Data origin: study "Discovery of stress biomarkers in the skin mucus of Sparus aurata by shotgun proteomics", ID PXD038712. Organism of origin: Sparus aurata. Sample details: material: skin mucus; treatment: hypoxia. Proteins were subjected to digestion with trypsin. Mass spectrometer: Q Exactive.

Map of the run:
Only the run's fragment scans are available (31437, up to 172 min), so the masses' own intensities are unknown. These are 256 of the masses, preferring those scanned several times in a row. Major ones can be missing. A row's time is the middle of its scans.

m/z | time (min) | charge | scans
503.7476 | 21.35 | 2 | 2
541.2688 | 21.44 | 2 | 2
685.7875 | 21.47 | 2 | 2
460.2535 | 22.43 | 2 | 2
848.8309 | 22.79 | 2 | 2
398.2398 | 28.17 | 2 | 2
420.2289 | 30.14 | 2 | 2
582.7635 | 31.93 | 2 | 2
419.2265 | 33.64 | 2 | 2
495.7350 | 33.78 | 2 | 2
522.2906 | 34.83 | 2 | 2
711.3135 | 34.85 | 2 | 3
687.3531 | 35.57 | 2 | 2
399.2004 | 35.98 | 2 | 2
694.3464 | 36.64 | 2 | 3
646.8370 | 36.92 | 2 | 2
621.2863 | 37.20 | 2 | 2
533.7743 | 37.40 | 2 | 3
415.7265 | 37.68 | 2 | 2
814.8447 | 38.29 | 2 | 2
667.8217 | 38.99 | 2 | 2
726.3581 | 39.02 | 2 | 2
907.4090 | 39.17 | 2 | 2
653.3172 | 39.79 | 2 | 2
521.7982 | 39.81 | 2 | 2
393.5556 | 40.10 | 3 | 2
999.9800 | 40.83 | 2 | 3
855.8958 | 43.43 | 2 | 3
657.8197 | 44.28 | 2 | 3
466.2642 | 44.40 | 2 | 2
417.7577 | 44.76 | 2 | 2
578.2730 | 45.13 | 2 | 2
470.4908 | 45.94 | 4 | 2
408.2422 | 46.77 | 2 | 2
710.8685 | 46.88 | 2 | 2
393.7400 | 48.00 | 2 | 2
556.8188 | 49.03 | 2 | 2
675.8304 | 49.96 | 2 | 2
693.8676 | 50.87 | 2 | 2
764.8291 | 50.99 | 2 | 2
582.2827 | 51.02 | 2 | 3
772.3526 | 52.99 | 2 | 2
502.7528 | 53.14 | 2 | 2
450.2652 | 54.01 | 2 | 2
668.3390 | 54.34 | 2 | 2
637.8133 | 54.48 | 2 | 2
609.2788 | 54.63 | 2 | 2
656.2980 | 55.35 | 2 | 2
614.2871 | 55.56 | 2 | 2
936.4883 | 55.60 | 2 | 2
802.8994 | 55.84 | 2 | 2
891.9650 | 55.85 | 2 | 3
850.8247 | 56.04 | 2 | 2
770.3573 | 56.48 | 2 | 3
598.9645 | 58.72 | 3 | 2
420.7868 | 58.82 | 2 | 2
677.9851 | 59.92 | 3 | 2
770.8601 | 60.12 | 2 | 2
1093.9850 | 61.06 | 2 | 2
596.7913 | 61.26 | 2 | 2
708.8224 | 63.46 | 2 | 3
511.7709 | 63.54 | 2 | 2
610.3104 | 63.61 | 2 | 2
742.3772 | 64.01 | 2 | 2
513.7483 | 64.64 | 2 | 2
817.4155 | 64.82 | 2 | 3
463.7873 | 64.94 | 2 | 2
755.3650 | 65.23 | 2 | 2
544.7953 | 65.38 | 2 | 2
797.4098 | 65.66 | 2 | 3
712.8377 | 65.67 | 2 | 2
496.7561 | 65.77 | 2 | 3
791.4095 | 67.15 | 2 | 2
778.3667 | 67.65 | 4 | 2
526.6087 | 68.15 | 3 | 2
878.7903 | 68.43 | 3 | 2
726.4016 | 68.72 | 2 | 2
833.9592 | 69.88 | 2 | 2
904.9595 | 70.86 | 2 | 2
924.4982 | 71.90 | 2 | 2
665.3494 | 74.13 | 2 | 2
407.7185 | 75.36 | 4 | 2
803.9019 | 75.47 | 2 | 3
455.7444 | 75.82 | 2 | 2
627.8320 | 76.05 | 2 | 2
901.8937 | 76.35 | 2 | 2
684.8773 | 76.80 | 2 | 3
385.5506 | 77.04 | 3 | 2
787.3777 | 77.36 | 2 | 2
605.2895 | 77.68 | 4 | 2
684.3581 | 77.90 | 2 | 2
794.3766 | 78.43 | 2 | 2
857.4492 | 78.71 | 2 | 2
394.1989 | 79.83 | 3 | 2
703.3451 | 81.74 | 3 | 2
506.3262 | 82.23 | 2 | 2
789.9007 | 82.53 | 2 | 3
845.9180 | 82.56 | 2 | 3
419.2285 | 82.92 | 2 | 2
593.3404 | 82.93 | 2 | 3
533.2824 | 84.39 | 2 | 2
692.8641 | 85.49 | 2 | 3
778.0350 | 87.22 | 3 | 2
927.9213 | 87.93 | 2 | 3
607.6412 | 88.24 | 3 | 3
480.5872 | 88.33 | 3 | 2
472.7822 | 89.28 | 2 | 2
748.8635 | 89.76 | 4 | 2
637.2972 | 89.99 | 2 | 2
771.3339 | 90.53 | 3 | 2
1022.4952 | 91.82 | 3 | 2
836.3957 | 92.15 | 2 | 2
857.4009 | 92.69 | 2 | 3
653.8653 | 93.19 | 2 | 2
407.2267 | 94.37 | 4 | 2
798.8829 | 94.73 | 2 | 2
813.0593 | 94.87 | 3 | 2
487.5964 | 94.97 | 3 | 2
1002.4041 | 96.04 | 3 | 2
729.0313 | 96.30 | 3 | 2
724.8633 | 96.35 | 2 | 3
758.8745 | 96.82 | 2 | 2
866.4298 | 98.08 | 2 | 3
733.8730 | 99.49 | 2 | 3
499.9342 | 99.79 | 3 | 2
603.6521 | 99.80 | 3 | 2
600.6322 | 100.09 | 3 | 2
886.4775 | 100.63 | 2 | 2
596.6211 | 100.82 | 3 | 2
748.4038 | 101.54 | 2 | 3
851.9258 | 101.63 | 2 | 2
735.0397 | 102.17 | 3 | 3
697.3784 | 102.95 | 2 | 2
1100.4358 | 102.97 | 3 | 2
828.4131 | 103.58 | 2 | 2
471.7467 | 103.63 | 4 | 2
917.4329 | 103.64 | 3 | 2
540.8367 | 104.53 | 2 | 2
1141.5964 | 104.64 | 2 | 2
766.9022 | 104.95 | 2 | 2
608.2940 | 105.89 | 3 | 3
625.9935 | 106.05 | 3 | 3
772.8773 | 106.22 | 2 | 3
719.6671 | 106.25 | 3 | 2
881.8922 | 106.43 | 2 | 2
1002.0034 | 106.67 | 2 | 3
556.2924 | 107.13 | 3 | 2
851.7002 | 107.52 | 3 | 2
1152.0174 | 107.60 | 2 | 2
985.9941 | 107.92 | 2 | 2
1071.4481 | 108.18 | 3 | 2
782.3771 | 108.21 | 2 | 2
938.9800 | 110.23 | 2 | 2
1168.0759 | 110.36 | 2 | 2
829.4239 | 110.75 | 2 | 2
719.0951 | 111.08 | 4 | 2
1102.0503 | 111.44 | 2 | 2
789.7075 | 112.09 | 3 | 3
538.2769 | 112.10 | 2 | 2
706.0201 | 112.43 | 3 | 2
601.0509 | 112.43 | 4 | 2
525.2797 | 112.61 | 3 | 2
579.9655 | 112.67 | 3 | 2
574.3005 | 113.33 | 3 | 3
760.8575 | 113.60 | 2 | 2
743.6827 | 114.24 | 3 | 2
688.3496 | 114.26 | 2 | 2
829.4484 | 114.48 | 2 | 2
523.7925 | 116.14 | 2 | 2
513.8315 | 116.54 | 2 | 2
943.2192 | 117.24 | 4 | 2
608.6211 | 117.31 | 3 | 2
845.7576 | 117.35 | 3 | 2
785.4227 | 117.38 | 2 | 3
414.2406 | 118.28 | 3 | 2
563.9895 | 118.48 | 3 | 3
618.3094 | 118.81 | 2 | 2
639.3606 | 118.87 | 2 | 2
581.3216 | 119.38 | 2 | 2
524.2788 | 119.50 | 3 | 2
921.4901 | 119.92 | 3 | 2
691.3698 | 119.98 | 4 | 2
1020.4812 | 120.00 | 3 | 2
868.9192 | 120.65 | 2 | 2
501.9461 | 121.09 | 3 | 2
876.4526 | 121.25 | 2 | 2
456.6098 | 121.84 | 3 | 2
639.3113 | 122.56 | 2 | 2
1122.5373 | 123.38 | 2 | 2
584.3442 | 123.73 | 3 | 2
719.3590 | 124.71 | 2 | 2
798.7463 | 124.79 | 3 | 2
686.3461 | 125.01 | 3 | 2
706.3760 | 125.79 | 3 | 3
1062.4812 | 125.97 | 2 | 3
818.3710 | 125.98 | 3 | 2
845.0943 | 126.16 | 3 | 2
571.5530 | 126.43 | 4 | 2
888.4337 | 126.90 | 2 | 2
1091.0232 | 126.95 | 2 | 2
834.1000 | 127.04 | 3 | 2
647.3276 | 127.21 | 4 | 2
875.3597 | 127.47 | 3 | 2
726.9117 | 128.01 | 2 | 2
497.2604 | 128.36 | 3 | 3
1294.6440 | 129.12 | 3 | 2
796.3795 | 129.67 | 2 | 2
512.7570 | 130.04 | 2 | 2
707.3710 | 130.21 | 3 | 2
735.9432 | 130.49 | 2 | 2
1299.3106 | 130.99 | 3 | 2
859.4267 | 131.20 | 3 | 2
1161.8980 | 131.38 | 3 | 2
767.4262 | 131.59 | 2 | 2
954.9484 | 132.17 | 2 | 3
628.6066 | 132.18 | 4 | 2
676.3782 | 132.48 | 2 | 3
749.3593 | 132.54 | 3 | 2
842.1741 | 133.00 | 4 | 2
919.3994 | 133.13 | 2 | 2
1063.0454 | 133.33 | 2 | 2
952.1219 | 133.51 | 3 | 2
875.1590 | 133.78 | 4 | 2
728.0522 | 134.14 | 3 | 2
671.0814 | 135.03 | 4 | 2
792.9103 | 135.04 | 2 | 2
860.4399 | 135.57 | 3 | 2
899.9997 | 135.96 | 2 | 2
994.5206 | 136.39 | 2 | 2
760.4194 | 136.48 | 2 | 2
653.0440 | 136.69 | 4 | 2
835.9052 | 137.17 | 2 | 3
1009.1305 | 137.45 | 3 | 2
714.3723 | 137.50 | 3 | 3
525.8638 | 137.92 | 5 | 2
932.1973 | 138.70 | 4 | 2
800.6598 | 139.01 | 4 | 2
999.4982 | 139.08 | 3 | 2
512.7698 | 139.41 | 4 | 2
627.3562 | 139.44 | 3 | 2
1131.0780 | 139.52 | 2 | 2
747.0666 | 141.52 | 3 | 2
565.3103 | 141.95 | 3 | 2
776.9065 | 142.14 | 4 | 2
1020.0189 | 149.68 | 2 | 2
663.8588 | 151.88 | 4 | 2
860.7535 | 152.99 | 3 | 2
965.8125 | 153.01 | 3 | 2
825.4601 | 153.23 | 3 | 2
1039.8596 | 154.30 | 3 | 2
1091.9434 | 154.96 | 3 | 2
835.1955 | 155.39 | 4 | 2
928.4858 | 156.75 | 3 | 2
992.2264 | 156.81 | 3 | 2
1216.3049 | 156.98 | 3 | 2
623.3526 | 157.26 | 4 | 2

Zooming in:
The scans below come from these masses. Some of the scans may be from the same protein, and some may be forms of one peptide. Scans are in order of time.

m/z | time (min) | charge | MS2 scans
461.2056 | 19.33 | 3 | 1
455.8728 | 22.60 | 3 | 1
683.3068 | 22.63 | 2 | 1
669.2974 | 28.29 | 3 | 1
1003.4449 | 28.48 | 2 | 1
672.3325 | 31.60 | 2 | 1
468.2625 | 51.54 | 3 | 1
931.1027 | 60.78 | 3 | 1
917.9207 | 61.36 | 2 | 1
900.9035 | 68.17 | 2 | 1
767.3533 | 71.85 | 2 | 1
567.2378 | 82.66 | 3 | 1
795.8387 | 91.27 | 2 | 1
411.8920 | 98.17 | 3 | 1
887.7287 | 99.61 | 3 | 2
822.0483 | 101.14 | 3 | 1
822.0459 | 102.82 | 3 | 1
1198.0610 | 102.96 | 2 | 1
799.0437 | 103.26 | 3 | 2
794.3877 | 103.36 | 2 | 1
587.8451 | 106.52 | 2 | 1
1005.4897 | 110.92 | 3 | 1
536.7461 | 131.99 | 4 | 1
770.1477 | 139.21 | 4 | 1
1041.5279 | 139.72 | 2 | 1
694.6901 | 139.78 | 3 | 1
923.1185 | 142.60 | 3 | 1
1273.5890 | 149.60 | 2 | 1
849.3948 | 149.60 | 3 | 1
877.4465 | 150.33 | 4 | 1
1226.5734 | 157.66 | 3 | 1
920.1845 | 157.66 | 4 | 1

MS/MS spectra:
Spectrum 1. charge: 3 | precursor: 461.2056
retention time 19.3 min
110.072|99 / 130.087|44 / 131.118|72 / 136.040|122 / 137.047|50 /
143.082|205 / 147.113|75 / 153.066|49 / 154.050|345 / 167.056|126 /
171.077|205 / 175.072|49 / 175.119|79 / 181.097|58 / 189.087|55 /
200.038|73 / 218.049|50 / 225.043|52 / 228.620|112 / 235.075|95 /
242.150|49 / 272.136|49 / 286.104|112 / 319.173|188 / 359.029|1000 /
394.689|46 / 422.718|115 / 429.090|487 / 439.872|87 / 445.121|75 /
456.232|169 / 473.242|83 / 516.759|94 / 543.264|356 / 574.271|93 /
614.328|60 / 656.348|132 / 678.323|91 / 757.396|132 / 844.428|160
Top hit: SM[+15.9949]DSTSTLSHGSR (99%)
Assigned peaks:
m/z 110.072: immonium H
m/z 171.077: b2-CH4SO
m/z 175.119: y1
m/z 228.620: y4^2
m/z 235.075: b2
m/z 272.136: y5^2
m/z 286.104: b3-CH4SO
m/z 319.173: y3
m/z 422.718: y8^2
m/z 439.872: p-CH4SO^3
m/z 456.232: y4
m/z 473.242: y9^2
m/z 516.759: y10^2
m/z 543.264: y5
m/z 574.271: y11^2
m/z 656.348: y6
m/z 757.396: y7
m/z 844.428: y8

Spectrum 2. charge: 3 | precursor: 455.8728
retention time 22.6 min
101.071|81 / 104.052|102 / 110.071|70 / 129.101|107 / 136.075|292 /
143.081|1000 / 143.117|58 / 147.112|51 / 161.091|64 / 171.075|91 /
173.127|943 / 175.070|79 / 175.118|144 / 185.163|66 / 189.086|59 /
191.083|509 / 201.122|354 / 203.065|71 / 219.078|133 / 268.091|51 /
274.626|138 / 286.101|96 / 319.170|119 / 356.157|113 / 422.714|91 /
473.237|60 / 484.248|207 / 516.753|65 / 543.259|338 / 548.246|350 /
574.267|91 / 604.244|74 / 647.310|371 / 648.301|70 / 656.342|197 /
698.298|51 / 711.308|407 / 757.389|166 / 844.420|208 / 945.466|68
Compared with scan 1, the neutral mass is about 16.00 Da lighter. The peaks in common include that scan's y5, y6, y7, y8, y8^2, y9^2, y10^2 and y11^2. Shifted by that mass: that scan's b2 to 219.078.
Top hit: SMDSTSTLSHGSR (99%)
Assigned peaks:
m/z 104.052: immonium M
m/z 110.071: immonium H
m/z 175.118: y1
m/z 191.083: a2
m/z 219.078: b2
m/z 319.170: y3
m/z 422.714: y8^2
m/z 473.237: y9^2
m/z 516.753: y10^2
m/z 543.259: y5
m/z 574.267: y11^2
m/z 656.342: y6
m/z 757.389: y7
m/z 844.420: y8
m/z 945.466: y9

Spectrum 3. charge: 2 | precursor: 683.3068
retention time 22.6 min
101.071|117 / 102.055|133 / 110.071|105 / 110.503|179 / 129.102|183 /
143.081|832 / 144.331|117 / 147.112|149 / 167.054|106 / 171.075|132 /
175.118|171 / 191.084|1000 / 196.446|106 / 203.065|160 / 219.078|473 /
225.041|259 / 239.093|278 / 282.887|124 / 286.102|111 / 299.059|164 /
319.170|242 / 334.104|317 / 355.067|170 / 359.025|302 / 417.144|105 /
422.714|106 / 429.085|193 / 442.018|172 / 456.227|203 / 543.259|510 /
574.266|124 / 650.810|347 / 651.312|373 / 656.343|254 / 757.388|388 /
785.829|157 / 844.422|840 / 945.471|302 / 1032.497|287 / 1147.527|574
The same neutral mass as scan 2, in a different charge state and at about the same time. Recurring here: that scan's y3, y5, y6, y7, y8, y8^2, y9 and y11^2.
Top hit: SMDSTSTLSHGSR (99%)
Assigned peaks:
m/z 110.071: immonium H
m/z 175.118: y1
m/z 191.084: a2
m/z 203.065: internal DS
m/z 219.078: b2
m/z 319.170: y3
m/z 334.104: b3
m/z 422.714: y8^2
m/z 456.227: y4
m/z 543.259: y5
m/z 574.266: y11^2
m/z 656.343: y6
m/z 757.388: y7
m/z 844.422: y8
m/z 945.471: y9
m/z 1032.497: y10
m/z 1147.527: y11

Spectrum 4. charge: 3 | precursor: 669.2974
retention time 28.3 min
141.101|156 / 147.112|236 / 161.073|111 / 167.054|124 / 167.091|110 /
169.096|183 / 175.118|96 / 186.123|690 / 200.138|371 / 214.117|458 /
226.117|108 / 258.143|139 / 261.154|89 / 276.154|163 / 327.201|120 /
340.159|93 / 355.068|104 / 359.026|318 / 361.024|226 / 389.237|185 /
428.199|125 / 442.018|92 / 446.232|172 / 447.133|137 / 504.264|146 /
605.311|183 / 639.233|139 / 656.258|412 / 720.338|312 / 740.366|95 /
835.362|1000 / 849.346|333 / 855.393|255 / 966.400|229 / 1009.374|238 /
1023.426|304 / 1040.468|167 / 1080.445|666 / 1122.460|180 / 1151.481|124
Top hit: AKPAGNSNDAGGMDDTDLEK (99%)
Assigned peaks:
m/z 141.101: internal PA-CO
m/z 147.112: y1
m/z 169.096: internal PA
m/z 200.138: b2
m/z 226.117: internal PAG
m/z 258.143: y2-H2O
m/z 276.154: y2
m/z 340.159: internal PAGN
m/z 389.237: y3
m/z 428.199: b9^2
m/z 447.133: internal DDTD
m/z 504.264: y4
m/z 605.311: y5
m/z 720.338: y6
m/z 740.366: b8
m/z 835.362: y7
m/z 855.393: b9
m/z 966.400: y8
m/z 1023.426: y9
m/z 1040.468: b12
m/z 1080.445: y10
m/z 1151.481: y11

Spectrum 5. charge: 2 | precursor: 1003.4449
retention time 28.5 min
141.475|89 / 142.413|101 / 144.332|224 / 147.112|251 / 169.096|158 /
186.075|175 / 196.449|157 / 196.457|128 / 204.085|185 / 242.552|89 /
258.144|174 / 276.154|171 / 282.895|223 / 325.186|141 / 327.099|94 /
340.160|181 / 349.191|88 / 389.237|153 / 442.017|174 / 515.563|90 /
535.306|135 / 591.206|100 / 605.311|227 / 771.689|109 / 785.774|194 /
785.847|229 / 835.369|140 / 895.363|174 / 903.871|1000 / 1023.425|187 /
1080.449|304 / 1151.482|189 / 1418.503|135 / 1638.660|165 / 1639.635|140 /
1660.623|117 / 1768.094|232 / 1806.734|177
The same neutral mass as scan 4, at another charge and at about the same time. The peaks in common include that scan's y1, y2, y3, y5, y7, y9, y10 and y11.
Top hit: AKPAGNSNDAGGMDDTDLEK (99%)
Assigned peaks:
m/z 147.112: y1
m/z 169.096: internal PA
m/z 258.144: y2-H2O
m/z 276.154: y2
m/z 340.160: internal PAGN
m/z 389.237: y3
m/z 605.311: y5
m/z 835.369: y7
m/z 895.363: y18-NH3^2
m/z 903.871: y18^2
m/z 1023.425: y9
m/z 1080.449: y10
m/z 1151.482: y11
m/z 1638.660: y16
m/z 1806.734: y18

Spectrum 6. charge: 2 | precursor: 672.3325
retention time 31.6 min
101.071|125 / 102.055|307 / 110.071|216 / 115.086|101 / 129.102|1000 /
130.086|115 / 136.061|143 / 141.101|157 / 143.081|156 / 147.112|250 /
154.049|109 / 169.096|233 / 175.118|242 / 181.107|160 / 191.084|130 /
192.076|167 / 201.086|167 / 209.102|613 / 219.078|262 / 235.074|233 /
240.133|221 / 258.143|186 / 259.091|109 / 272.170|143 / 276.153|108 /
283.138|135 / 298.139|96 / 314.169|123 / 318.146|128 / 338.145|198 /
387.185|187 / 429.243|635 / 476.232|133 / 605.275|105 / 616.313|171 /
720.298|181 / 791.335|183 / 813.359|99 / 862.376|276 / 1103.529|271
Top hit: AHEFTETVPGQK (90%)
Assigned peaks:
m/z 101.071: immonium Q
m/z 102.055: immonium E
m/z 110.071: immonium H
m/z 129.102: y1-H2O
m/z 130.086: y1-NH3
m/z 147.112: y1
m/z 181.107: a2
m/z 209.102: b2
m/z 258.143: y2-NH3
m/z 283.138: internal PGQ
m/z 338.145: b3
m/z 429.243: y4

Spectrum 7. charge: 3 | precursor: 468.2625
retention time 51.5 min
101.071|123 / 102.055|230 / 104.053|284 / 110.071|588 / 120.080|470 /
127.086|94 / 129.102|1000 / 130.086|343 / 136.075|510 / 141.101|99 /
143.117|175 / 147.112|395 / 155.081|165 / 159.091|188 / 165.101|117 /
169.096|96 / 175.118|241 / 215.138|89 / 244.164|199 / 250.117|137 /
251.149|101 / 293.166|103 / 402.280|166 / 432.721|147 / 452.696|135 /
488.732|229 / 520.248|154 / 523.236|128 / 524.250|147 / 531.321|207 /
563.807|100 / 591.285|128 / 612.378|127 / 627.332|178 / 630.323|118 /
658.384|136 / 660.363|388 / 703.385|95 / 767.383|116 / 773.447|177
Top hit: MKQEILEEVRK (99%)
Assigned peaks:
m/z 101.071: immonium Q
m/z 102.055: immonium E
m/z 104.053: immonium M
m/z 129.102: y1-H2O
m/z 130.086: y1-NH3
m/z 147.112: y1
m/z 250.117: b4-H2O^2
m/z 402.280: y3
m/z 531.321: y4
m/z 563.807: y9-NH3^2
m/z 630.323: b5
m/z 660.363: y5
m/z 773.447: y6

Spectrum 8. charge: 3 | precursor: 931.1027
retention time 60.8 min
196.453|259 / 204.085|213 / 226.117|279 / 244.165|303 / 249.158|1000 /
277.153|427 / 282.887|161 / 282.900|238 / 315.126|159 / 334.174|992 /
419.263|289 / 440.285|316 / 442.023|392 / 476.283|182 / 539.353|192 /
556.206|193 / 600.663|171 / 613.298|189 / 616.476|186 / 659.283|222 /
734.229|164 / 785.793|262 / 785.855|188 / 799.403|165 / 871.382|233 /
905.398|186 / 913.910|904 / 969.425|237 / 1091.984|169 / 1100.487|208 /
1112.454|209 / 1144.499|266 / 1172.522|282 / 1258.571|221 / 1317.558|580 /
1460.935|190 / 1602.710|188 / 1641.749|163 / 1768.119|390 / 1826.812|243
Top hit: LYGLGSGSTQPQNGISSSGQEETNNKH selected as M+1 (90%)
Assigned peaks:
m/z 226.117: internal QP
m/z 249.158: a2
m/z 277.153: b2
m/z 315.126: internal GQE
m/z 334.174: b3
m/z 613.298: y5
m/z 659.283: y12^2
m/z 871.382: y7
m/z 905.398: y17-NH3^2
m/z 913.910: y17^2
m/z 969.425: y18-NH3^2
m/z 1091.984: y21-NH3^2
m/z 1100.487: y21^2
m/z 1172.522: y23^2
m/z 1317.558: y12
m/z 1826.812: y17

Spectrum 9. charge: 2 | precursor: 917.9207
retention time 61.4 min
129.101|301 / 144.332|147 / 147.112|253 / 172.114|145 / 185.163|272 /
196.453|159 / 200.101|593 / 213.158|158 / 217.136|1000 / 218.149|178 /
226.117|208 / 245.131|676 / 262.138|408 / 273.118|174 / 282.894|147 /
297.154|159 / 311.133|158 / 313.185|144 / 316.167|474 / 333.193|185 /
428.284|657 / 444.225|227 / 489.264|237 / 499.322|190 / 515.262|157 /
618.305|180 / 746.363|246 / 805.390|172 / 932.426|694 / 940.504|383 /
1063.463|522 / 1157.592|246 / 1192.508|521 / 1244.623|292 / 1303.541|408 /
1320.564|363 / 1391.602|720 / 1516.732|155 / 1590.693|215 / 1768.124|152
Top hit: MLAQAQEMGEQENIDK (99%)
Assigned peaks:
m/z 129.101: y1-H2O
m/z 147.112: y1
m/z 200.101: internal AQ
m/z 217.136: a2
m/z 245.131: b2
m/z 262.138: y2
m/z 313.185: internal LAQ
m/z 316.167: b3
m/z 444.225: b4
m/z 489.264: y4
m/z 515.262: b5
m/z 618.305: y5
m/z 746.363: y6
m/z 932.426: y8
m/z 1063.463: y9
m/z 1192.508: y10
m/z 1303.541: y11-NH3
m/z 1320.564: y11
m/z 1391.602: y12
m/z 1590.693: y14

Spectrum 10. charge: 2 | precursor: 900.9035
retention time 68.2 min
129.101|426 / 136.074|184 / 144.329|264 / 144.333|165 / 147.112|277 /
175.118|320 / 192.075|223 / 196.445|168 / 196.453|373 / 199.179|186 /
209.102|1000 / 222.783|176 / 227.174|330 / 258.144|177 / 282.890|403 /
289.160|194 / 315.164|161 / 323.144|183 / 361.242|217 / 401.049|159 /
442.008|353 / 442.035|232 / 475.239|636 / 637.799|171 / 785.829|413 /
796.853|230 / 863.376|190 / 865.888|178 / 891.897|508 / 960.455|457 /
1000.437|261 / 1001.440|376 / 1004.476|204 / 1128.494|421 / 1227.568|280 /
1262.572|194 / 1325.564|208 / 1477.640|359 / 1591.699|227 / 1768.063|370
Top hit: AHNSYVQHC[+57.0215]IDWNR selected as M+1 (99%)
Assigned peaks:
m/z 136.074: immonium Y
m/z 175.118: y1
m/z 209.102: b2
m/z 289.160: y2
m/z 323.144: b3
m/z 475.239: y3
m/z 863.376: y6
m/z 1000.437: y7
m/z 1001.440: y7 isotope
m/z 1128.494: y8
m/z 1227.568: y9
m/z 1325.564: b11
m/z 1591.699: y12

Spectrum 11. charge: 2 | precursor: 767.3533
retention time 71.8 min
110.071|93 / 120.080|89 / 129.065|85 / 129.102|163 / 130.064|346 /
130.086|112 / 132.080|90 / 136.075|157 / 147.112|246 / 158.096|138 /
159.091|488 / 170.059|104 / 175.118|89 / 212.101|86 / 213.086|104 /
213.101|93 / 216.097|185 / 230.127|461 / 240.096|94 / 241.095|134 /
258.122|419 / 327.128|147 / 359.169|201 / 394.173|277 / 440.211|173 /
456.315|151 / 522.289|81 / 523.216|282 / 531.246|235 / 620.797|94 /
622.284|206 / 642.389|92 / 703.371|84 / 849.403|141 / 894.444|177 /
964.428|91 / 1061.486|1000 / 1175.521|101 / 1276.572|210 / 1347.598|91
Top hit: WATNPDNLVESC[+57.0215]K (99%)
Assigned peaks:
m/z 129.102: y1-H2O
m/z 130.086: y1-NH3
m/z 147.112: y1
m/z 159.091: immonium W
m/z 212.101: internal NP
m/z 213.086: internal PD
m/z 216.097: internal TN
m/z 230.127: a2
m/z 258.122: b2
m/z 327.128: internal NPD
m/z 359.169: b3
m/z 394.173: y3
m/z 440.211: internal PDNL
m/z 523.216: y4
m/z 531.246: y9^2
m/z 622.284: y5
m/z 849.403: y7
m/z 964.428: y8
m/z 1061.486: y9
m/z 1175.521: y10
m/z 1276.572: y11
m/z 1347.598: y12

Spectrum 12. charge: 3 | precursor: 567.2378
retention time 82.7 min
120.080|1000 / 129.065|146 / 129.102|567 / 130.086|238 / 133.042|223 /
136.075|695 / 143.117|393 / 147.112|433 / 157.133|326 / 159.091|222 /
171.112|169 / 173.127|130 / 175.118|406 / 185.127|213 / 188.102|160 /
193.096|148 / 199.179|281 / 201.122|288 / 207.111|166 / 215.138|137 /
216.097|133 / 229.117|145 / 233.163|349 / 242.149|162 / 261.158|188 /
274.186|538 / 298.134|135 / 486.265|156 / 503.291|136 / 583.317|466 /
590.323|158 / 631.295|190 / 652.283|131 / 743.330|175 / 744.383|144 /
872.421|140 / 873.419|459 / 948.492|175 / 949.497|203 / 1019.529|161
Top hit: C[+57.0215]YVHIMDEGPC[+57.0215]YR (90%)
Assigned peaks:
m/z 133.042: a1
m/z 136.075: immonium Y
m/z 175.118: y1
m/z 298.134: y4^2
m/z 652.283: y5

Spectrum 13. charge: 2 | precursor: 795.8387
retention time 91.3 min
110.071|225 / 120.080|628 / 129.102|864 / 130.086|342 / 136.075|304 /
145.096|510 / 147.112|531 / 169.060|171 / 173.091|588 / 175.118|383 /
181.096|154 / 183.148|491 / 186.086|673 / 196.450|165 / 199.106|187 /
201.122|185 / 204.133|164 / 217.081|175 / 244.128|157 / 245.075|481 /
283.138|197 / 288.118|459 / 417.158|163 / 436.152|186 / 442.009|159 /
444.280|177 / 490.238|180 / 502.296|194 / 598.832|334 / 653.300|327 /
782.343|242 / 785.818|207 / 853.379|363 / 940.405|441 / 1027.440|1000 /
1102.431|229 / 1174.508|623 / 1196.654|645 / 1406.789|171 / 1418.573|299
Top hit: TADEFSSAEYWER (99%)
Assigned peaks:
m/z 120.080: immonium F
m/z 136.075: immonium Y
m/z 145.096: a2
m/z 173.091: b2
m/z 175.118: y1
m/z 217.081: internal DE-CO
m/z 245.075: internal DE
m/z 288.118: b3
m/z 417.158: b4
m/z 490.238: y3
m/z 653.300: y4
m/z 782.343: y5
m/z 853.379: y6
m/z 940.405: y7
m/z 1027.440: y8
m/z 1174.508: y9
m/z 1418.573: y11
Probably mixed in: GQPLPENLQLAVQGK, charge 2, m/z 796.44; its peaks: y1 147.112, b2 186.086, y2 204.133, b3 283.138, y5 502.296, y11 1196.654, y13 1406.789

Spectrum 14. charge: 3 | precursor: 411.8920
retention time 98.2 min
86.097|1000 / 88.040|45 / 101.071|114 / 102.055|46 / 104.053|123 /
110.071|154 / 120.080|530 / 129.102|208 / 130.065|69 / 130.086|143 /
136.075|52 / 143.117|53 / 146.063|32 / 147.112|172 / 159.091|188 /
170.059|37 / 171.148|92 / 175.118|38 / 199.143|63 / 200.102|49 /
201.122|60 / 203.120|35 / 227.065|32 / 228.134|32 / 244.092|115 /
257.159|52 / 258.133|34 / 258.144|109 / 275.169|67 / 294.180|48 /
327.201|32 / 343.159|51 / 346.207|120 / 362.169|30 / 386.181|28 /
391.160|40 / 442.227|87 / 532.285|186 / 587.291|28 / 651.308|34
Top hit: VVQDFLWAQK (99%)
Assigned peaks:
m/z 86.097: immonium L/I
m/z 88.040: immonium D
m/z 101.071: immonium Q
m/z 120.080: immonium F
m/z 129.102: y1-H2O
m/z 130.086: y1-NH3
m/z 147.112: y1
m/z 159.091: immonium W
m/z 171.148: a2
m/z 199.143: b2
m/z 200.102: internal AQ
m/z 228.134: internal VQ
m/z 244.092: internal QD
m/z 257.159: y2-H2O
m/z 258.133: y4-NH3^2
m/z 258.144: y2-NH3
m/z 275.169: y2
m/z 327.201: b3
m/z 343.159: internal VQD
m/z 346.207: y3
m/z 386.181: internal WAQ
m/z 391.160: internal QDF
m/z 442.227: b4
m/z 532.285: y4

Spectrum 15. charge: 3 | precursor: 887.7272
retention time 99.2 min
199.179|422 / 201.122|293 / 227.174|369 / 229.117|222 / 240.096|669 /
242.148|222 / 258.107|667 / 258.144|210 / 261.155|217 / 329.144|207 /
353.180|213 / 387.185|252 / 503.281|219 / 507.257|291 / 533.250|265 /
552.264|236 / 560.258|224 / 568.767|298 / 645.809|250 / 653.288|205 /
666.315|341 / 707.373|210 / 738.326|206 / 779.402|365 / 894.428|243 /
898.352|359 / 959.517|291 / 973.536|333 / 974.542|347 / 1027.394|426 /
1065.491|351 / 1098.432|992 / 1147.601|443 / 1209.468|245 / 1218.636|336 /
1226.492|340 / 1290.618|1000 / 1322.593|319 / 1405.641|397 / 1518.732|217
Top hit: AENTHILDGNAADLQAEC[+57.0215]DAFEEK (99%)
Assigned peaks:
m/z 199.179: internal IL-CO
m/z 201.122: internal LD-CO
m/z 227.174: internal IL
m/z 229.117: internal LD
m/z 242.148: internal LQ
m/z 258.107: internal AAD
m/z 258.144: y2-H2O
m/z 329.144: internal QAE
m/z 387.185: y3-H2O
m/z 533.250: b10^2
m/z 552.264: y4
m/z 560.258: b11-NH3^2
m/z 568.767: b11^2
m/z 653.288: b13-NH3^2
m/z 666.315: b6
m/z 738.326: y6
m/z 779.402: b7
m/z 894.428: b8
m/z 898.352: y7
m/z 1027.394: y8
m/z 1065.491: b10
m/z 1098.432: y9
m/z 1209.468: y10-NH3
m/z 1226.492: y10
m/z 1322.593: b13

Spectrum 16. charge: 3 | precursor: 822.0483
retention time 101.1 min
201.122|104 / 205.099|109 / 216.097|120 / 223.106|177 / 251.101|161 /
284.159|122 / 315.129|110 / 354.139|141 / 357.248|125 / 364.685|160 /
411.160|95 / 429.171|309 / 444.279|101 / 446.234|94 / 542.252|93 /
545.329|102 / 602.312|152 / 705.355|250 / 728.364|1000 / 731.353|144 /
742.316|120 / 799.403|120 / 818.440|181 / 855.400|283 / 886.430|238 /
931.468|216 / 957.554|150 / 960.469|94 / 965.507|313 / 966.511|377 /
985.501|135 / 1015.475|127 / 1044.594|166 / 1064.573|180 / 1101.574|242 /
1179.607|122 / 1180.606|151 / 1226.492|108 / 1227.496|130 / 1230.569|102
Top hit: TMPPGGMTSNIFGSAESAPGQSPSR (90%)
Assigned peaks:
m/z 205.099: a2
m/z 216.097: internal GSA
m/z 364.685: y7^2
m/z 446.234: y4
m/z 728.364: y7
m/z 799.403: y8
m/z 886.430: y9
m/z 1015.475: y10
m/z 1230.569: y13
Probably mixed in: MDNTDVFIC[+57.0215]TSPIK, charge 2, m/z 820.88; its peaks: y3 357.248, y4 444.279, y5 545.329, y6 705.355, y7 818.440, y8 965.507, y9 1064.573, y10 1179.607

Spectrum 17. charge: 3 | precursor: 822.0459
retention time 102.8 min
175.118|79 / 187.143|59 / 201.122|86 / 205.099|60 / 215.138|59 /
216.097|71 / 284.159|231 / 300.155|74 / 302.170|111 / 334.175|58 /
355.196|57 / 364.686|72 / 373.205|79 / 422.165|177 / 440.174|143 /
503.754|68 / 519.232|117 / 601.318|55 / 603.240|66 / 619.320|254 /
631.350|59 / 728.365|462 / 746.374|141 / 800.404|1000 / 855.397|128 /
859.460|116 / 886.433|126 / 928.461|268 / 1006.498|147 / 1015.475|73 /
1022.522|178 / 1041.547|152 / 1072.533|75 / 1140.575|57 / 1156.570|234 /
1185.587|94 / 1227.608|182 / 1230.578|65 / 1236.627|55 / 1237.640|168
The same precursor as scan 16, but 2 min later. The peaks in common include scan 16's y7, y7^2, y9 and y10.
Top hit: TMPPGGMTSNIFGSAESAPGQSPSR (60%)
Assigned peaks:
m/z 175.118: y1
m/z 205.099: a2
m/z 364.686: y7^2
m/z 728.365: y7
m/z 886.433: y9
m/z 1015.475: y10

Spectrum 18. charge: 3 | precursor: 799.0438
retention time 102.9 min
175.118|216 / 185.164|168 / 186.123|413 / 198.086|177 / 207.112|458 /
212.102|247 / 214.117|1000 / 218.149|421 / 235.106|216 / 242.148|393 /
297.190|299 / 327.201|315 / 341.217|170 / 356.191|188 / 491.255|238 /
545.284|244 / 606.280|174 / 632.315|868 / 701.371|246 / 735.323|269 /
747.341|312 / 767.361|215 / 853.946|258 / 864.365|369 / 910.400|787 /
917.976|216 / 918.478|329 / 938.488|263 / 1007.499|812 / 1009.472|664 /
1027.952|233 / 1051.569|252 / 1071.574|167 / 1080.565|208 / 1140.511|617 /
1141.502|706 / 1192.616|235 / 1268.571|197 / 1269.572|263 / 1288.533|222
Top hit: VLQPPGGGSSNLFGGYEEDSAASR (90%)
Assigned peaks:
m/z 175.118: y1
m/z 185.164: a2
m/z 341.217: b3
m/z 491.255: y5
m/z 606.280: y6
m/z 735.323: y7
m/z 864.365: y8
m/z 1027.952: y21^2
m/z 1288.533: y12

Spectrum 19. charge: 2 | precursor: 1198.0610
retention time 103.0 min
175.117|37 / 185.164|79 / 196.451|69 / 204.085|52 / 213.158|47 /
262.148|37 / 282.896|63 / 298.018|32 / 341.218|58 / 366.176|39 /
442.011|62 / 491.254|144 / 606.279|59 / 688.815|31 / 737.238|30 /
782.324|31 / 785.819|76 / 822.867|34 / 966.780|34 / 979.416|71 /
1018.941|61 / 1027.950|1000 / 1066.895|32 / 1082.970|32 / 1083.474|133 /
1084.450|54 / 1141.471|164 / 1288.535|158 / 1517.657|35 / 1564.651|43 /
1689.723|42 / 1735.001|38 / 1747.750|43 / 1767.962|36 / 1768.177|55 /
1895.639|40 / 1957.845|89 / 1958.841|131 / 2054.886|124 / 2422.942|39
Same neutral mass as scan 18, in a different charge state and at about the same time. The peaks in common include scan 18's b3, y1, y5, y6, y12 and y21^2.
Top hit: VLQPPGGGSSNLFGGYEEDSAASR (90%)
Assigned peaks:
m/z 175.117: y1
m/z 185.164: a2
m/z 213.158: b2
m/z 262.148: y2
m/z 341.218: b3
m/z 366.176: internal PPGGG
m/z 491.254: y5
m/z 606.279: y6
m/z 979.416: y20^2
m/z 1018.941: y21-H2O^2
m/z 1027.950: y21^2
m/z 1082.970: y22-H2O^2
m/z 1083.474: y22-NH3^2
m/z 1084.450: y10
m/z 1141.471: y11
m/z 1288.535: y12
m/z 1689.723: y16
m/z 1957.845: y20
m/z 1958.841: y20 isotope
m/z 2054.886: y21

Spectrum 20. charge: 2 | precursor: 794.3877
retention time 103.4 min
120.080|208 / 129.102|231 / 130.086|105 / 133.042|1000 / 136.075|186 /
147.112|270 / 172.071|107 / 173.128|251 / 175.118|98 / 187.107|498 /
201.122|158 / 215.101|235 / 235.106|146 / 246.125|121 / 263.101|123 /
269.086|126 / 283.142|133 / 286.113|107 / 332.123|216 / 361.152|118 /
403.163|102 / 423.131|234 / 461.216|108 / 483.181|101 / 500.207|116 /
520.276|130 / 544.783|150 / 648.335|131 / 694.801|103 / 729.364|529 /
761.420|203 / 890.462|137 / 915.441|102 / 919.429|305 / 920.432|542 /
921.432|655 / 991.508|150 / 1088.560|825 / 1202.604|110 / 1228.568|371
Top hit: DVGNNPTELQEMLK (99%)
Assigned peaks:
m/z 129.102: y1-H2O
m/z 130.086: y1-NH3
m/z 147.112: y1
m/z 187.107: a2
m/z 215.101: b2
m/z 286.113: internal GNN
m/z 483.181: b5-NH3
m/z 500.207: b5
m/z 520.276: y4
m/z 544.783: y9^2
m/z 648.335: y5
m/z 761.420: y6
m/z 890.462: y7
m/z 991.508: y8
m/z 1088.560: y9
m/z 1202.604: y10
Probably mixed in: SLC[+57.0215]PDTWPNWQGK, charge 2, m/z 794.86; its peaks: b2 201.122, b3 361.152, y6 729.364, y7 915.441, y10 1228.568

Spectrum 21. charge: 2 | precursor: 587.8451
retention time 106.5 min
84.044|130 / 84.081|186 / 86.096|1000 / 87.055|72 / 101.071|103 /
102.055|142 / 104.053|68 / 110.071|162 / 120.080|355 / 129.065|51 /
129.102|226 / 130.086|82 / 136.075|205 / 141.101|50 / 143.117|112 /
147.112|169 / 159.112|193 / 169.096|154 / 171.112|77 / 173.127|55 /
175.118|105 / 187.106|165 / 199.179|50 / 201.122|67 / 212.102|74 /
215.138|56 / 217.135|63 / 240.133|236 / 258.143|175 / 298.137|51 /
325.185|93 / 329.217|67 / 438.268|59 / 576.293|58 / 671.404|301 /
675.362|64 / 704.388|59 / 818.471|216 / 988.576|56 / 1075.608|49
Top hit: VSAVFPNILSK (99%)
Assigned peaks:
m/z 84.081: immonium K-NH3
m/z 86.096: immonium L/I
m/z 87.055: immonium N
m/z 120.080: immonium F
m/z 129.102: y1-H2O
m/z 130.086: y1-NH3
m/z 143.117: internal AV-CO
m/z 147.112: y1
m/z 159.112: a2
m/z 169.096: b2-H2O
m/z 171.112: internal AV
m/z 173.127: internal LS-CO
m/z 187.106: b2
m/z 201.122: internal LS
m/z 212.102: internal PN
m/z 240.133: b3-H2O
m/z 258.143: b3
m/z 325.185: internal PNI
m/z 329.217: y3-H2O
m/z 438.268: internal PNIL
m/z 671.404: y6
m/z 818.471: y7
m/z 988.576: y9
m/z 1075.608: y10

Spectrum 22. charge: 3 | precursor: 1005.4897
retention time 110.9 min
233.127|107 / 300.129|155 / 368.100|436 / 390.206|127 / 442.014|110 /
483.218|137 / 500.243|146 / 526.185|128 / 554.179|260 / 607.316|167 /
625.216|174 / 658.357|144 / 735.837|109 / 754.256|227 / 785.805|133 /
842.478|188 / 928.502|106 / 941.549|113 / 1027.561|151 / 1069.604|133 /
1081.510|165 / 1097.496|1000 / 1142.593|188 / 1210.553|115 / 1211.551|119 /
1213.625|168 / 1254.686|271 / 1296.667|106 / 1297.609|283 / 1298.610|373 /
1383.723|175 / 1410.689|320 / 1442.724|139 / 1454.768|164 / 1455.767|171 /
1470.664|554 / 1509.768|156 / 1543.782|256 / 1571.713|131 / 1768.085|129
Top hit: RPGLTFQQVDATQTPYEDASYQAALDK selected as M+1 (90%)
Assigned peaks:
m/z 607.316: b11^2
m/z 735.837: y13^2
m/z 928.502: b8
m/z 1027.561: b9
m/z 1081.510: y10
m/z 1142.593: b10
m/z 1210.553: y11
m/z 1211.551: y11 isotope
m/z 1213.625: b11
m/z 1296.667: b12-H2O
m/z 1442.724: b13
m/z 1470.664: y13
m/z 1543.782: b14
m/z 1571.713: y14

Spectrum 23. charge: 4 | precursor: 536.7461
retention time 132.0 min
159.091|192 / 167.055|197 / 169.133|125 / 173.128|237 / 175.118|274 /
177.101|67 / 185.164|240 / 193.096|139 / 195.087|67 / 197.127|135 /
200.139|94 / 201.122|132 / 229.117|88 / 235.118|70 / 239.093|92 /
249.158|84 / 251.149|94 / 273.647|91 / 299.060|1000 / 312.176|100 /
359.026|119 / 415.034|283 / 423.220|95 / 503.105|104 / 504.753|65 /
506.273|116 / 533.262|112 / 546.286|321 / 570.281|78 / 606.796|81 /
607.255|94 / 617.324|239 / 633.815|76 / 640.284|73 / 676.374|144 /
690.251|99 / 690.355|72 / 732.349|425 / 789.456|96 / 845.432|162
Top hit: WMQDELEFGYIDAPHHR (99%)
Assigned peaks:
m/z 159.091: immonium W
m/z 175.118: y1
m/z 273.647: y4^2
m/z 312.176: y2
m/z 423.220: y7^2
m/z 504.753: y8^2
m/z 533.262: y9^2
m/z 546.286: y4
m/z 606.796: y10^2
m/z 617.324: y5
m/z 690.251: b5
m/z 732.349: y6
m/z 845.432: y7

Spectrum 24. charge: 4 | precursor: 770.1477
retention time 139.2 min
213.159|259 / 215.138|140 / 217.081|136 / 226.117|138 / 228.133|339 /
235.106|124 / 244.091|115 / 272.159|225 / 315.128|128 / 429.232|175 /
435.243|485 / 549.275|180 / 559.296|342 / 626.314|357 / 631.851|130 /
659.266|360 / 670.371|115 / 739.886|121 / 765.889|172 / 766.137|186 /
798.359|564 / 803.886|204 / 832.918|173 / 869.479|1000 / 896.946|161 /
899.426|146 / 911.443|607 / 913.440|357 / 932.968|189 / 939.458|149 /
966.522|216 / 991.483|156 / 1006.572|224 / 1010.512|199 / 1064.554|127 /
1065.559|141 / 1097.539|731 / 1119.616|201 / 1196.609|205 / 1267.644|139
Top hit: QVLTQRPVTWATDADQAVSVIGDHQWR (90%)
Assigned peaks:
m/z 213.159: internal VL
m/z 215.138: internal LT
m/z 217.081: internal TD
m/z 228.133: b2
m/z 244.091: internal DQ
m/z 315.128: internal ADQ
m/z 549.275: y9^2
m/z 626.314: y4
m/z 631.851: b11-H2O^2
m/z 739.886: b13-H2O^2
m/z 765.889: p-NH3^4
m/z 766.137: p-NH3^4 isotope
m/z 798.359: y6
m/z 832.918: b15-H2O^2
m/z 896.946: b16-H2O^2
m/z 899.426: y16^2
m/z 911.443: y7
m/z 1010.512: y8
m/z 1097.539: y9
m/z 1196.609: y10
m/z 1267.644: y11

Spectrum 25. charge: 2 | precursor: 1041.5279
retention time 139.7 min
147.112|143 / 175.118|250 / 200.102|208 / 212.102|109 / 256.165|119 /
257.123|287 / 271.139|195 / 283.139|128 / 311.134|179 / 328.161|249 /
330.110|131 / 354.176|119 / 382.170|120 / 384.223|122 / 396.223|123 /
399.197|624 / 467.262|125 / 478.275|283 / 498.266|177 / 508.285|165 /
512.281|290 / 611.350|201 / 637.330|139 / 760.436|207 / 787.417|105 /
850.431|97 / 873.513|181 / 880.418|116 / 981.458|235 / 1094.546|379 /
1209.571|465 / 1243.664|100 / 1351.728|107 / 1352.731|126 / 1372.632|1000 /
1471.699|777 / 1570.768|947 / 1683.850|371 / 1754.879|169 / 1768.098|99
Top hit: GAQAAIVVYDITNEESFVR (99%)
Assigned peaks:
m/z 175.118: y1
m/z 200.102: internal AQ
m/z 256.165: internal AAI
m/z 257.123: b3
m/z 271.139: internal AQA
m/z 311.134: b4-NH3
m/z 328.161: b4
m/z 382.170: b5-NH3
m/z 384.223: internal QAAI
m/z 399.197: b5
m/z 508.285: y4
m/z 512.281: b6
m/z 611.350: b7
m/z 637.330: y5
m/z 880.418: y7
m/z 981.458: y8
m/z 1094.546: y9
m/z 1209.571: y10
m/z 1372.632: y11
m/z 1471.699: y12
m/z 1570.768: y13
m/z 1683.850: y14
m/z 1754.879: y15

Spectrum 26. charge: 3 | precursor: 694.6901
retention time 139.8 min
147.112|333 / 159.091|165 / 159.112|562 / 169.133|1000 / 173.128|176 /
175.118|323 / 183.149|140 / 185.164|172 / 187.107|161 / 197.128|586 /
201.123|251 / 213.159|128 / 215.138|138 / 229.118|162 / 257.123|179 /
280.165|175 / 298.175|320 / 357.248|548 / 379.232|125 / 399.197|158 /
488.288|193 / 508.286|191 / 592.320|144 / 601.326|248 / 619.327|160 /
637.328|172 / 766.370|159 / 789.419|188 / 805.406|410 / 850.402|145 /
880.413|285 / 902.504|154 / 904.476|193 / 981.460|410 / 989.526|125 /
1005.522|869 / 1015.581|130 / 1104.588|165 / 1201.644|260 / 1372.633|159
Same neutral mass as scan 25, at another charge and at about the same time. Recurring here: that scan's b3, b5, y1, y4, y5, y7, y8 and y11.
Top hit: GAQAAIVVYDITNEESFVR (99%)
Assigned peaks:
m/z 175.118: y1
m/z 257.123: b3
m/z 399.197: b5
m/z 508.286: y4
m/z 637.328: y5
m/z 766.370: y6
m/z 880.413: y7
m/z 981.460: y8
m/z 1372.633: y11

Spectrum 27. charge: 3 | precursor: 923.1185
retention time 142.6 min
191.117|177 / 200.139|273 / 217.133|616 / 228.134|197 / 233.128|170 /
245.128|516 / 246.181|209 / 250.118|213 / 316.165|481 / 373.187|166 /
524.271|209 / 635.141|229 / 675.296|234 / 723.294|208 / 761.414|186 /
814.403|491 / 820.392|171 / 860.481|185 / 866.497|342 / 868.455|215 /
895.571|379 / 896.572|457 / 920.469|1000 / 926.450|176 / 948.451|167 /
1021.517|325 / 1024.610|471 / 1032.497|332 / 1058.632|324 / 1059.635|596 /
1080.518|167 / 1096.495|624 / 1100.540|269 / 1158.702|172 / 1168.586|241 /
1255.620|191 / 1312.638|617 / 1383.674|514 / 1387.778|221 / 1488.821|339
Top hit: NYPIVLSNEVLSNEVPYLGGDAEM[+15.9949]K (60%)
Assigned peaks:
m/z 250.118: a2
m/z 723.294: y7
m/z 1032.497: y10-CH4SO
m/z 1096.495: y10

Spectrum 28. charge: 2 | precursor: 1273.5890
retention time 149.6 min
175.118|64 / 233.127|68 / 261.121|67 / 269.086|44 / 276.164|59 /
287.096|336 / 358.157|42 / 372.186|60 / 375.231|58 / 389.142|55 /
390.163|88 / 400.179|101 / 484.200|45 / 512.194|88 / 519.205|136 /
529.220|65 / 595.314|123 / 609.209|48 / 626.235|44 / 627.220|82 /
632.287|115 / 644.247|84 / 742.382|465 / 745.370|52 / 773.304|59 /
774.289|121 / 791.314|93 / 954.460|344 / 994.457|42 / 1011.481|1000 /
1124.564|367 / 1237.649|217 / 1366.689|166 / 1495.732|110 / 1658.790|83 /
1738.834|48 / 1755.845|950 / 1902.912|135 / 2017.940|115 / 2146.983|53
Top hit: DGNLEDFPYEELLGPDFGYVTR (99%)
Assigned peaks:
m/z 175.118: y1
m/z 233.127: internal PY-CO
m/z 261.121: internal PY
m/z 269.086: b3-H2O
m/z 276.164: y2
m/z 287.096: b3
m/z 358.157: internal LED
m/z 372.186: a4
m/z 375.231: y3
m/z 390.163: internal PYE
m/z 400.179: b4
m/z 512.194: b5-NH3
m/z 519.205: internal PYEE
m/z 529.220: b5
m/z 595.314: y5
m/z 626.235: b6-H2O
m/z 627.220: b6-NH3
m/z 632.287: internal PYEEL
m/z 644.247: b6
m/z 742.382: y6
m/z 745.370: internal PYEELL
m/z 773.304: b7-H2O
m/z 774.289: b7-NH3
m/z 791.314: b7
m/z 954.460: y8
m/z 994.457: y9-NH3
m/z 1011.481: y9
m/z 1124.564: y10
m/z 1237.649: y11
m/z 1366.689: y12
m/z 1495.732: y13
m/z 1658.790: y14
m/z 1755.845: y15
m/z 1902.912: y16
m/z 2017.940: y17
m/z 2146.983: y18

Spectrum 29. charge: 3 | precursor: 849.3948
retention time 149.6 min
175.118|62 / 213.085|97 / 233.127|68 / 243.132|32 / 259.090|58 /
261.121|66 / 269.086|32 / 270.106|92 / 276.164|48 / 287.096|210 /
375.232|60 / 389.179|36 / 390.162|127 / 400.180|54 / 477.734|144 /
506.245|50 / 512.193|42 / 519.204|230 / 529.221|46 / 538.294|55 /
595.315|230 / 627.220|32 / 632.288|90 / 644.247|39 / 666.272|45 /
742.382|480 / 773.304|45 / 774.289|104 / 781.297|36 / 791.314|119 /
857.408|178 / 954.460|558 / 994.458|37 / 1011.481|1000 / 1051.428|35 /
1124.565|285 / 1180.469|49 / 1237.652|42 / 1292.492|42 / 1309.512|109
The same neutral mass as scan 28, in a different charge state and at about the same time. Recurring here: that scan's y2, y3, y5, y6, y8, y9, y10 and y11.
Top hit: DGNLEDFPYEELLGPDFGYVTR (99%)
Assigned peaks:
m/z 175.118: y1
m/z 213.085: internal PD
m/z 233.127: internal PY-CO
m/z 243.132: internal LE
m/z 259.090: internal EE
m/z 261.121: internal PY
m/z 269.086: b3-H2O
m/z 270.106: internal GPD
m/z 276.164: y2
m/z 287.096: b3
m/z 375.232: y3
m/z 390.162: internal PYE
m/z 400.180: b4
m/z 477.734: y8^2
m/z 506.245: y9^2
m/z 512.193: b5-NH3
m/z 519.204: internal PYEE
m/z 529.221: b5
m/z 538.294: y4
m/z 595.315: y5
m/z 627.220: b6-NH3
m/z 632.288: internal PYEEL
m/z 644.247: b6
m/z 742.382: y6
m/z 773.304: b7-H2O
m/z 774.289: b7-NH3
m/z 791.314: b7
m/z 857.408: y7
m/z 954.460: y8
m/z 994.458: y9-NH3
m/z 1011.481: y9
m/z 1051.428: b9
m/z 1124.565: y10
m/z 1180.469: b10
m/z 1237.652: y11
m/z 1292.492: b11-NH3
m/z 1309.512: b11

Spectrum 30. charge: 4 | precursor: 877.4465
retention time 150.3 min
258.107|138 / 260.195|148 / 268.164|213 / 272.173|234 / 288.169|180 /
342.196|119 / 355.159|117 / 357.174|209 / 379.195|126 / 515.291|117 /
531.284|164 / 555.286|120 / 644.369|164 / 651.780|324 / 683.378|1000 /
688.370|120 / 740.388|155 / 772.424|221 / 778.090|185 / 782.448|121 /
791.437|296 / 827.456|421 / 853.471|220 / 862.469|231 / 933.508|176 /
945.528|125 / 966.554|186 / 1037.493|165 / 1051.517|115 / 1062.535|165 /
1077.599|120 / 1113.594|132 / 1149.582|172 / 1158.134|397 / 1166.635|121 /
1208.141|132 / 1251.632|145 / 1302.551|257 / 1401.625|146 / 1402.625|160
Top hit: VQEPVALFSDWLYVGHIDEFMTFVPAPDRK (60%)
Assigned peaks:
m/z 342.196: y6^2
m/z 357.174: b3
m/z 515.291: y4
m/z 683.378: y6
m/z 782.448: y7

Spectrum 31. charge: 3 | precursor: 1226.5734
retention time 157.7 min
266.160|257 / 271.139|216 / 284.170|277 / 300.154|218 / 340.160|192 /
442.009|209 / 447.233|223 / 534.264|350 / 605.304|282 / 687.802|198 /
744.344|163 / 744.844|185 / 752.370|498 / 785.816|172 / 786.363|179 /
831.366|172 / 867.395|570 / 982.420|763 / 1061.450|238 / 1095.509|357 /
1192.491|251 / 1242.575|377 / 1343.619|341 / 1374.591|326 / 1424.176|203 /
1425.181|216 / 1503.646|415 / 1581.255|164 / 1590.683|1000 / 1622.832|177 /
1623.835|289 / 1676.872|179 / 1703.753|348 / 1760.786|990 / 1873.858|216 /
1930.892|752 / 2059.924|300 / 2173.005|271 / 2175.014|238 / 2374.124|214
Top hit: VNGSC[+57.0215]ALETEMLSLLEGLGLSC[+57.0215]TFIDDFASYHK (99%)
Assigned peaks:
m/z 266.160: y2-H2O
m/z 271.139: b3
m/z 284.170: y2
m/z 300.154: internal LEG
m/z 340.160: b4-H2O
m/z 447.233: y3
m/z 534.264: y4
m/z 605.304: y5
m/z 752.370: y6
m/z 831.366: b8
m/z 867.395: y7
m/z 982.420: y8
m/z 1061.450: b10
m/z 1095.509: y9
m/z 1192.491: b11
m/z 1242.575: y10
m/z 1343.619: y11
m/z 1374.591: b13-H2O
m/z 1424.176: y25^2
m/z 1503.646: y12
m/z 1590.683: y13
m/z 1703.753: y14
m/z 1760.786: y15
m/z 1873.858: y16
m/z 1930.892: y17
m/z 2059.924: y18
m/z 2173.005: y19

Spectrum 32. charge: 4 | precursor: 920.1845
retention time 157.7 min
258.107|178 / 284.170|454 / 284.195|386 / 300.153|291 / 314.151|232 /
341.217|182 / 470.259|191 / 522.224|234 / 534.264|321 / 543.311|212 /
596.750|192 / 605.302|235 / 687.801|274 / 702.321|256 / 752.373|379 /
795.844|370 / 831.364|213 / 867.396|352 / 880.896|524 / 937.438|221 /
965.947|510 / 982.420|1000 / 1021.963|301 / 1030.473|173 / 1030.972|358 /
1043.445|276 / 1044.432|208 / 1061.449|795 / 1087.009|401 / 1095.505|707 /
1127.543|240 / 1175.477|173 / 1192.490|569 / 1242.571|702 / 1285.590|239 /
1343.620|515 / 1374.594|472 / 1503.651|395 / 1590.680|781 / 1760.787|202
The same neutral mass as scan 31, at another charge and at about the same time. Shared peaks include scan 31's y7, y8, y9, y10, y11, y12, y13 and y15.
Top hit: VNGSC[+57.0215]ALETEMLSLLEGLGLSC[+57.0215]TFIDDFASYHK (99%)
Assigned peaks:
m/z 284.170: y2
m/z 284.195: internal LGL
m/z 300.153: internal LEG
m/z 341.217: internal GLGL
m/z 534.264: y4
m/z 605.302: y5
m/z 702.321: b7
m/z 752.373: y6
m/z 795.844: y13^2
m/z 831.364: b8
m/z 867.396: y7
m/z 880.896: y15^2
m/z 937.438: y16^2
m/z 965.947: y17^2
m/z 982.420: y8
m/z 1021.963: y18-NH3^2
m/z 1030.473: y18^2
m/z 1030.972: y18^2 isotope
m/z 1043.445: b10-H2O
m/z 1044.432: b10-NH3
m/z 1061.449: b10
m/z 1087.009: y19^2
m/z 1095.505: y9
m/z 1192.490: b11
m/z 1242.571: y10
m/z 1343.620: y11
m/z 1374.594: b13-H2O
m/z 1503.651: y12
m/z 1590.680: y13
m/z 1760.787: y15

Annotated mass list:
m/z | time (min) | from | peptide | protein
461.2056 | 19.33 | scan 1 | SM[+15.9949]DSTSTLSHGSR | vaspb
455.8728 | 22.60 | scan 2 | SMDSTSTLSHGSR | vaspb
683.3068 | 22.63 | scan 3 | SMDSTSTLSHGSR | vaspb
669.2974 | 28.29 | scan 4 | AKPAGNSNDAGGMDDTDLEK | vaspb
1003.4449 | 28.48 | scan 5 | AKPAGNSNDAGGMDDTDLEK | vaspb
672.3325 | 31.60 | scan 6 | AHEFTETVPGQK | EIF2B3
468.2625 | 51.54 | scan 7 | MKQEILEEVRK | vaspb
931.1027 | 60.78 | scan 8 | LYGLGSGSTQPQNGISSSGQEETNNKH selected as M+1 | CNOT8
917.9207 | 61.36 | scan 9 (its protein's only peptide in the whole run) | MLAQAQEMGEQENIDK | FEN1 (rests on one peptide)
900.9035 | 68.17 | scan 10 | AHNSYVQHC[+57.0215]IDWNR selected as M+1 | PADI1
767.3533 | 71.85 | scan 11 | WATNPDNLVESC[+57.0215]K | sypl2a
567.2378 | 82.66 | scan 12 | C[+57.0215]YVHIMDEGPC[+57.0215]YR | EIF2B3
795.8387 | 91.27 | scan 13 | TADEFSSAEYWER | METTL13
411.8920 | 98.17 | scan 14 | VVQDFLWAQK | PADI1
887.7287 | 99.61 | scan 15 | AENTHILDGNAADLQAEC[+57.0215]DAFEEK | GNPDA1
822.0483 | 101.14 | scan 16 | TMPPGGMTSNIFGSAESAPGQSPSR | JPT2
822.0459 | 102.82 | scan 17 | TMPPGGMTSNIFGSAESAPGQSPSR (uncertain) | JPT2, if the peptide is right
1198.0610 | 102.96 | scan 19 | VLQPPGGGSSNLFGGYEEDSAASR | JPT2
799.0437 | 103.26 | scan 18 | VLQPPGGGSSNLFGGYEEDSAASR | JPT2
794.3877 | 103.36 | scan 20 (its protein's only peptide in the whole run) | DVGNNPTELQEMLK | pals2b (rests on one peptide)
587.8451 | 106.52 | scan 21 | VSAVFPNILSK | METTL13
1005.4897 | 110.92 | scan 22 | RPGLTFQQVDATQTPYEDASYQAALDK selected as M+1 | METTL13
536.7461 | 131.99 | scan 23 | WMQDELEFGYIDAPHHR | PADI1
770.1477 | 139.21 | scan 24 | QVLTQRPVTWATDADQAVSVIGDHQWR | GALC
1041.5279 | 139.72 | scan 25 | GAQAAIVVYDITNEESFVR | a variant or close relative of RAB5C
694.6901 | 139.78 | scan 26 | GAQAAIVVYDITNEESFVR | a variant or close relative of RAB5C
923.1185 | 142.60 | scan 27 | NYPIVLSNEVLSNEVPYLGGDAEM[+15.9949]K (uncertain) | PADI1, if the peptide is right
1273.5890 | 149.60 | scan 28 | DGNLEDFPYEELLGPDFGYVTR | PADI1
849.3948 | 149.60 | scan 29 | DGNLEDFPYEELLGPDFGYVTR | PADI1
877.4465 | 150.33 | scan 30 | VQEPVALFSDWLYVGHIDEFMTFVPAPDRK (uncertain) | PADI1, if the peptide is right
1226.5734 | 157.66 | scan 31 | VNGSC[+57.0215]ALETEMLSLLEGLGLSC[+57.0215]TFIDDFASYHK | PADI1
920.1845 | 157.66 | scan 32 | VNGSC[+57.0215]ALETEMLSLLEGLGLSC[+57.0215]TFIDDFASYHK | PADI1

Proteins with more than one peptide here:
- Scans 1, 2, 3, 4, 5 and 7: 3 peptides of Vasodilator-stimulated phosphoprotein (vaspb, A0A671V2Q8). These scans cover residues 361-404 of its 426 residues.
- Scans 6 and 12: 2 peptides of Translation initiation factor eIF2B subunit gamma (EIF2B3, A0A671X985). These scans cover residues 139-150 and 307-319 of its 454 residues.
- Scans 10, 14, 23, 28, 29, 31 and 32: 5 peptides of protein-arginine deiminase (PADI1, A0A671YIK1). These scans cover residues 375-391, 401-422, 474-483, 565-578 and 639-671 of its 696 residues. Scans 27 and 30 may belong here too.
- Scans 13, 21 and 22: 3 peptides of eEF1A lysine and N-terminal methyltransferase (METTL13, A0A671UZ27). These scans cover residues 7-19, 95-121 and 621-631 of its 696 residues.
- Scans 16, 18 and 19: 2 peptides of Jupiter microtubule associated homolog 2 (JPT2, A0A671VQQ8). These scans cover residues 20-43 and 89-113 of its 215 residues. Scan 17 may belong here too.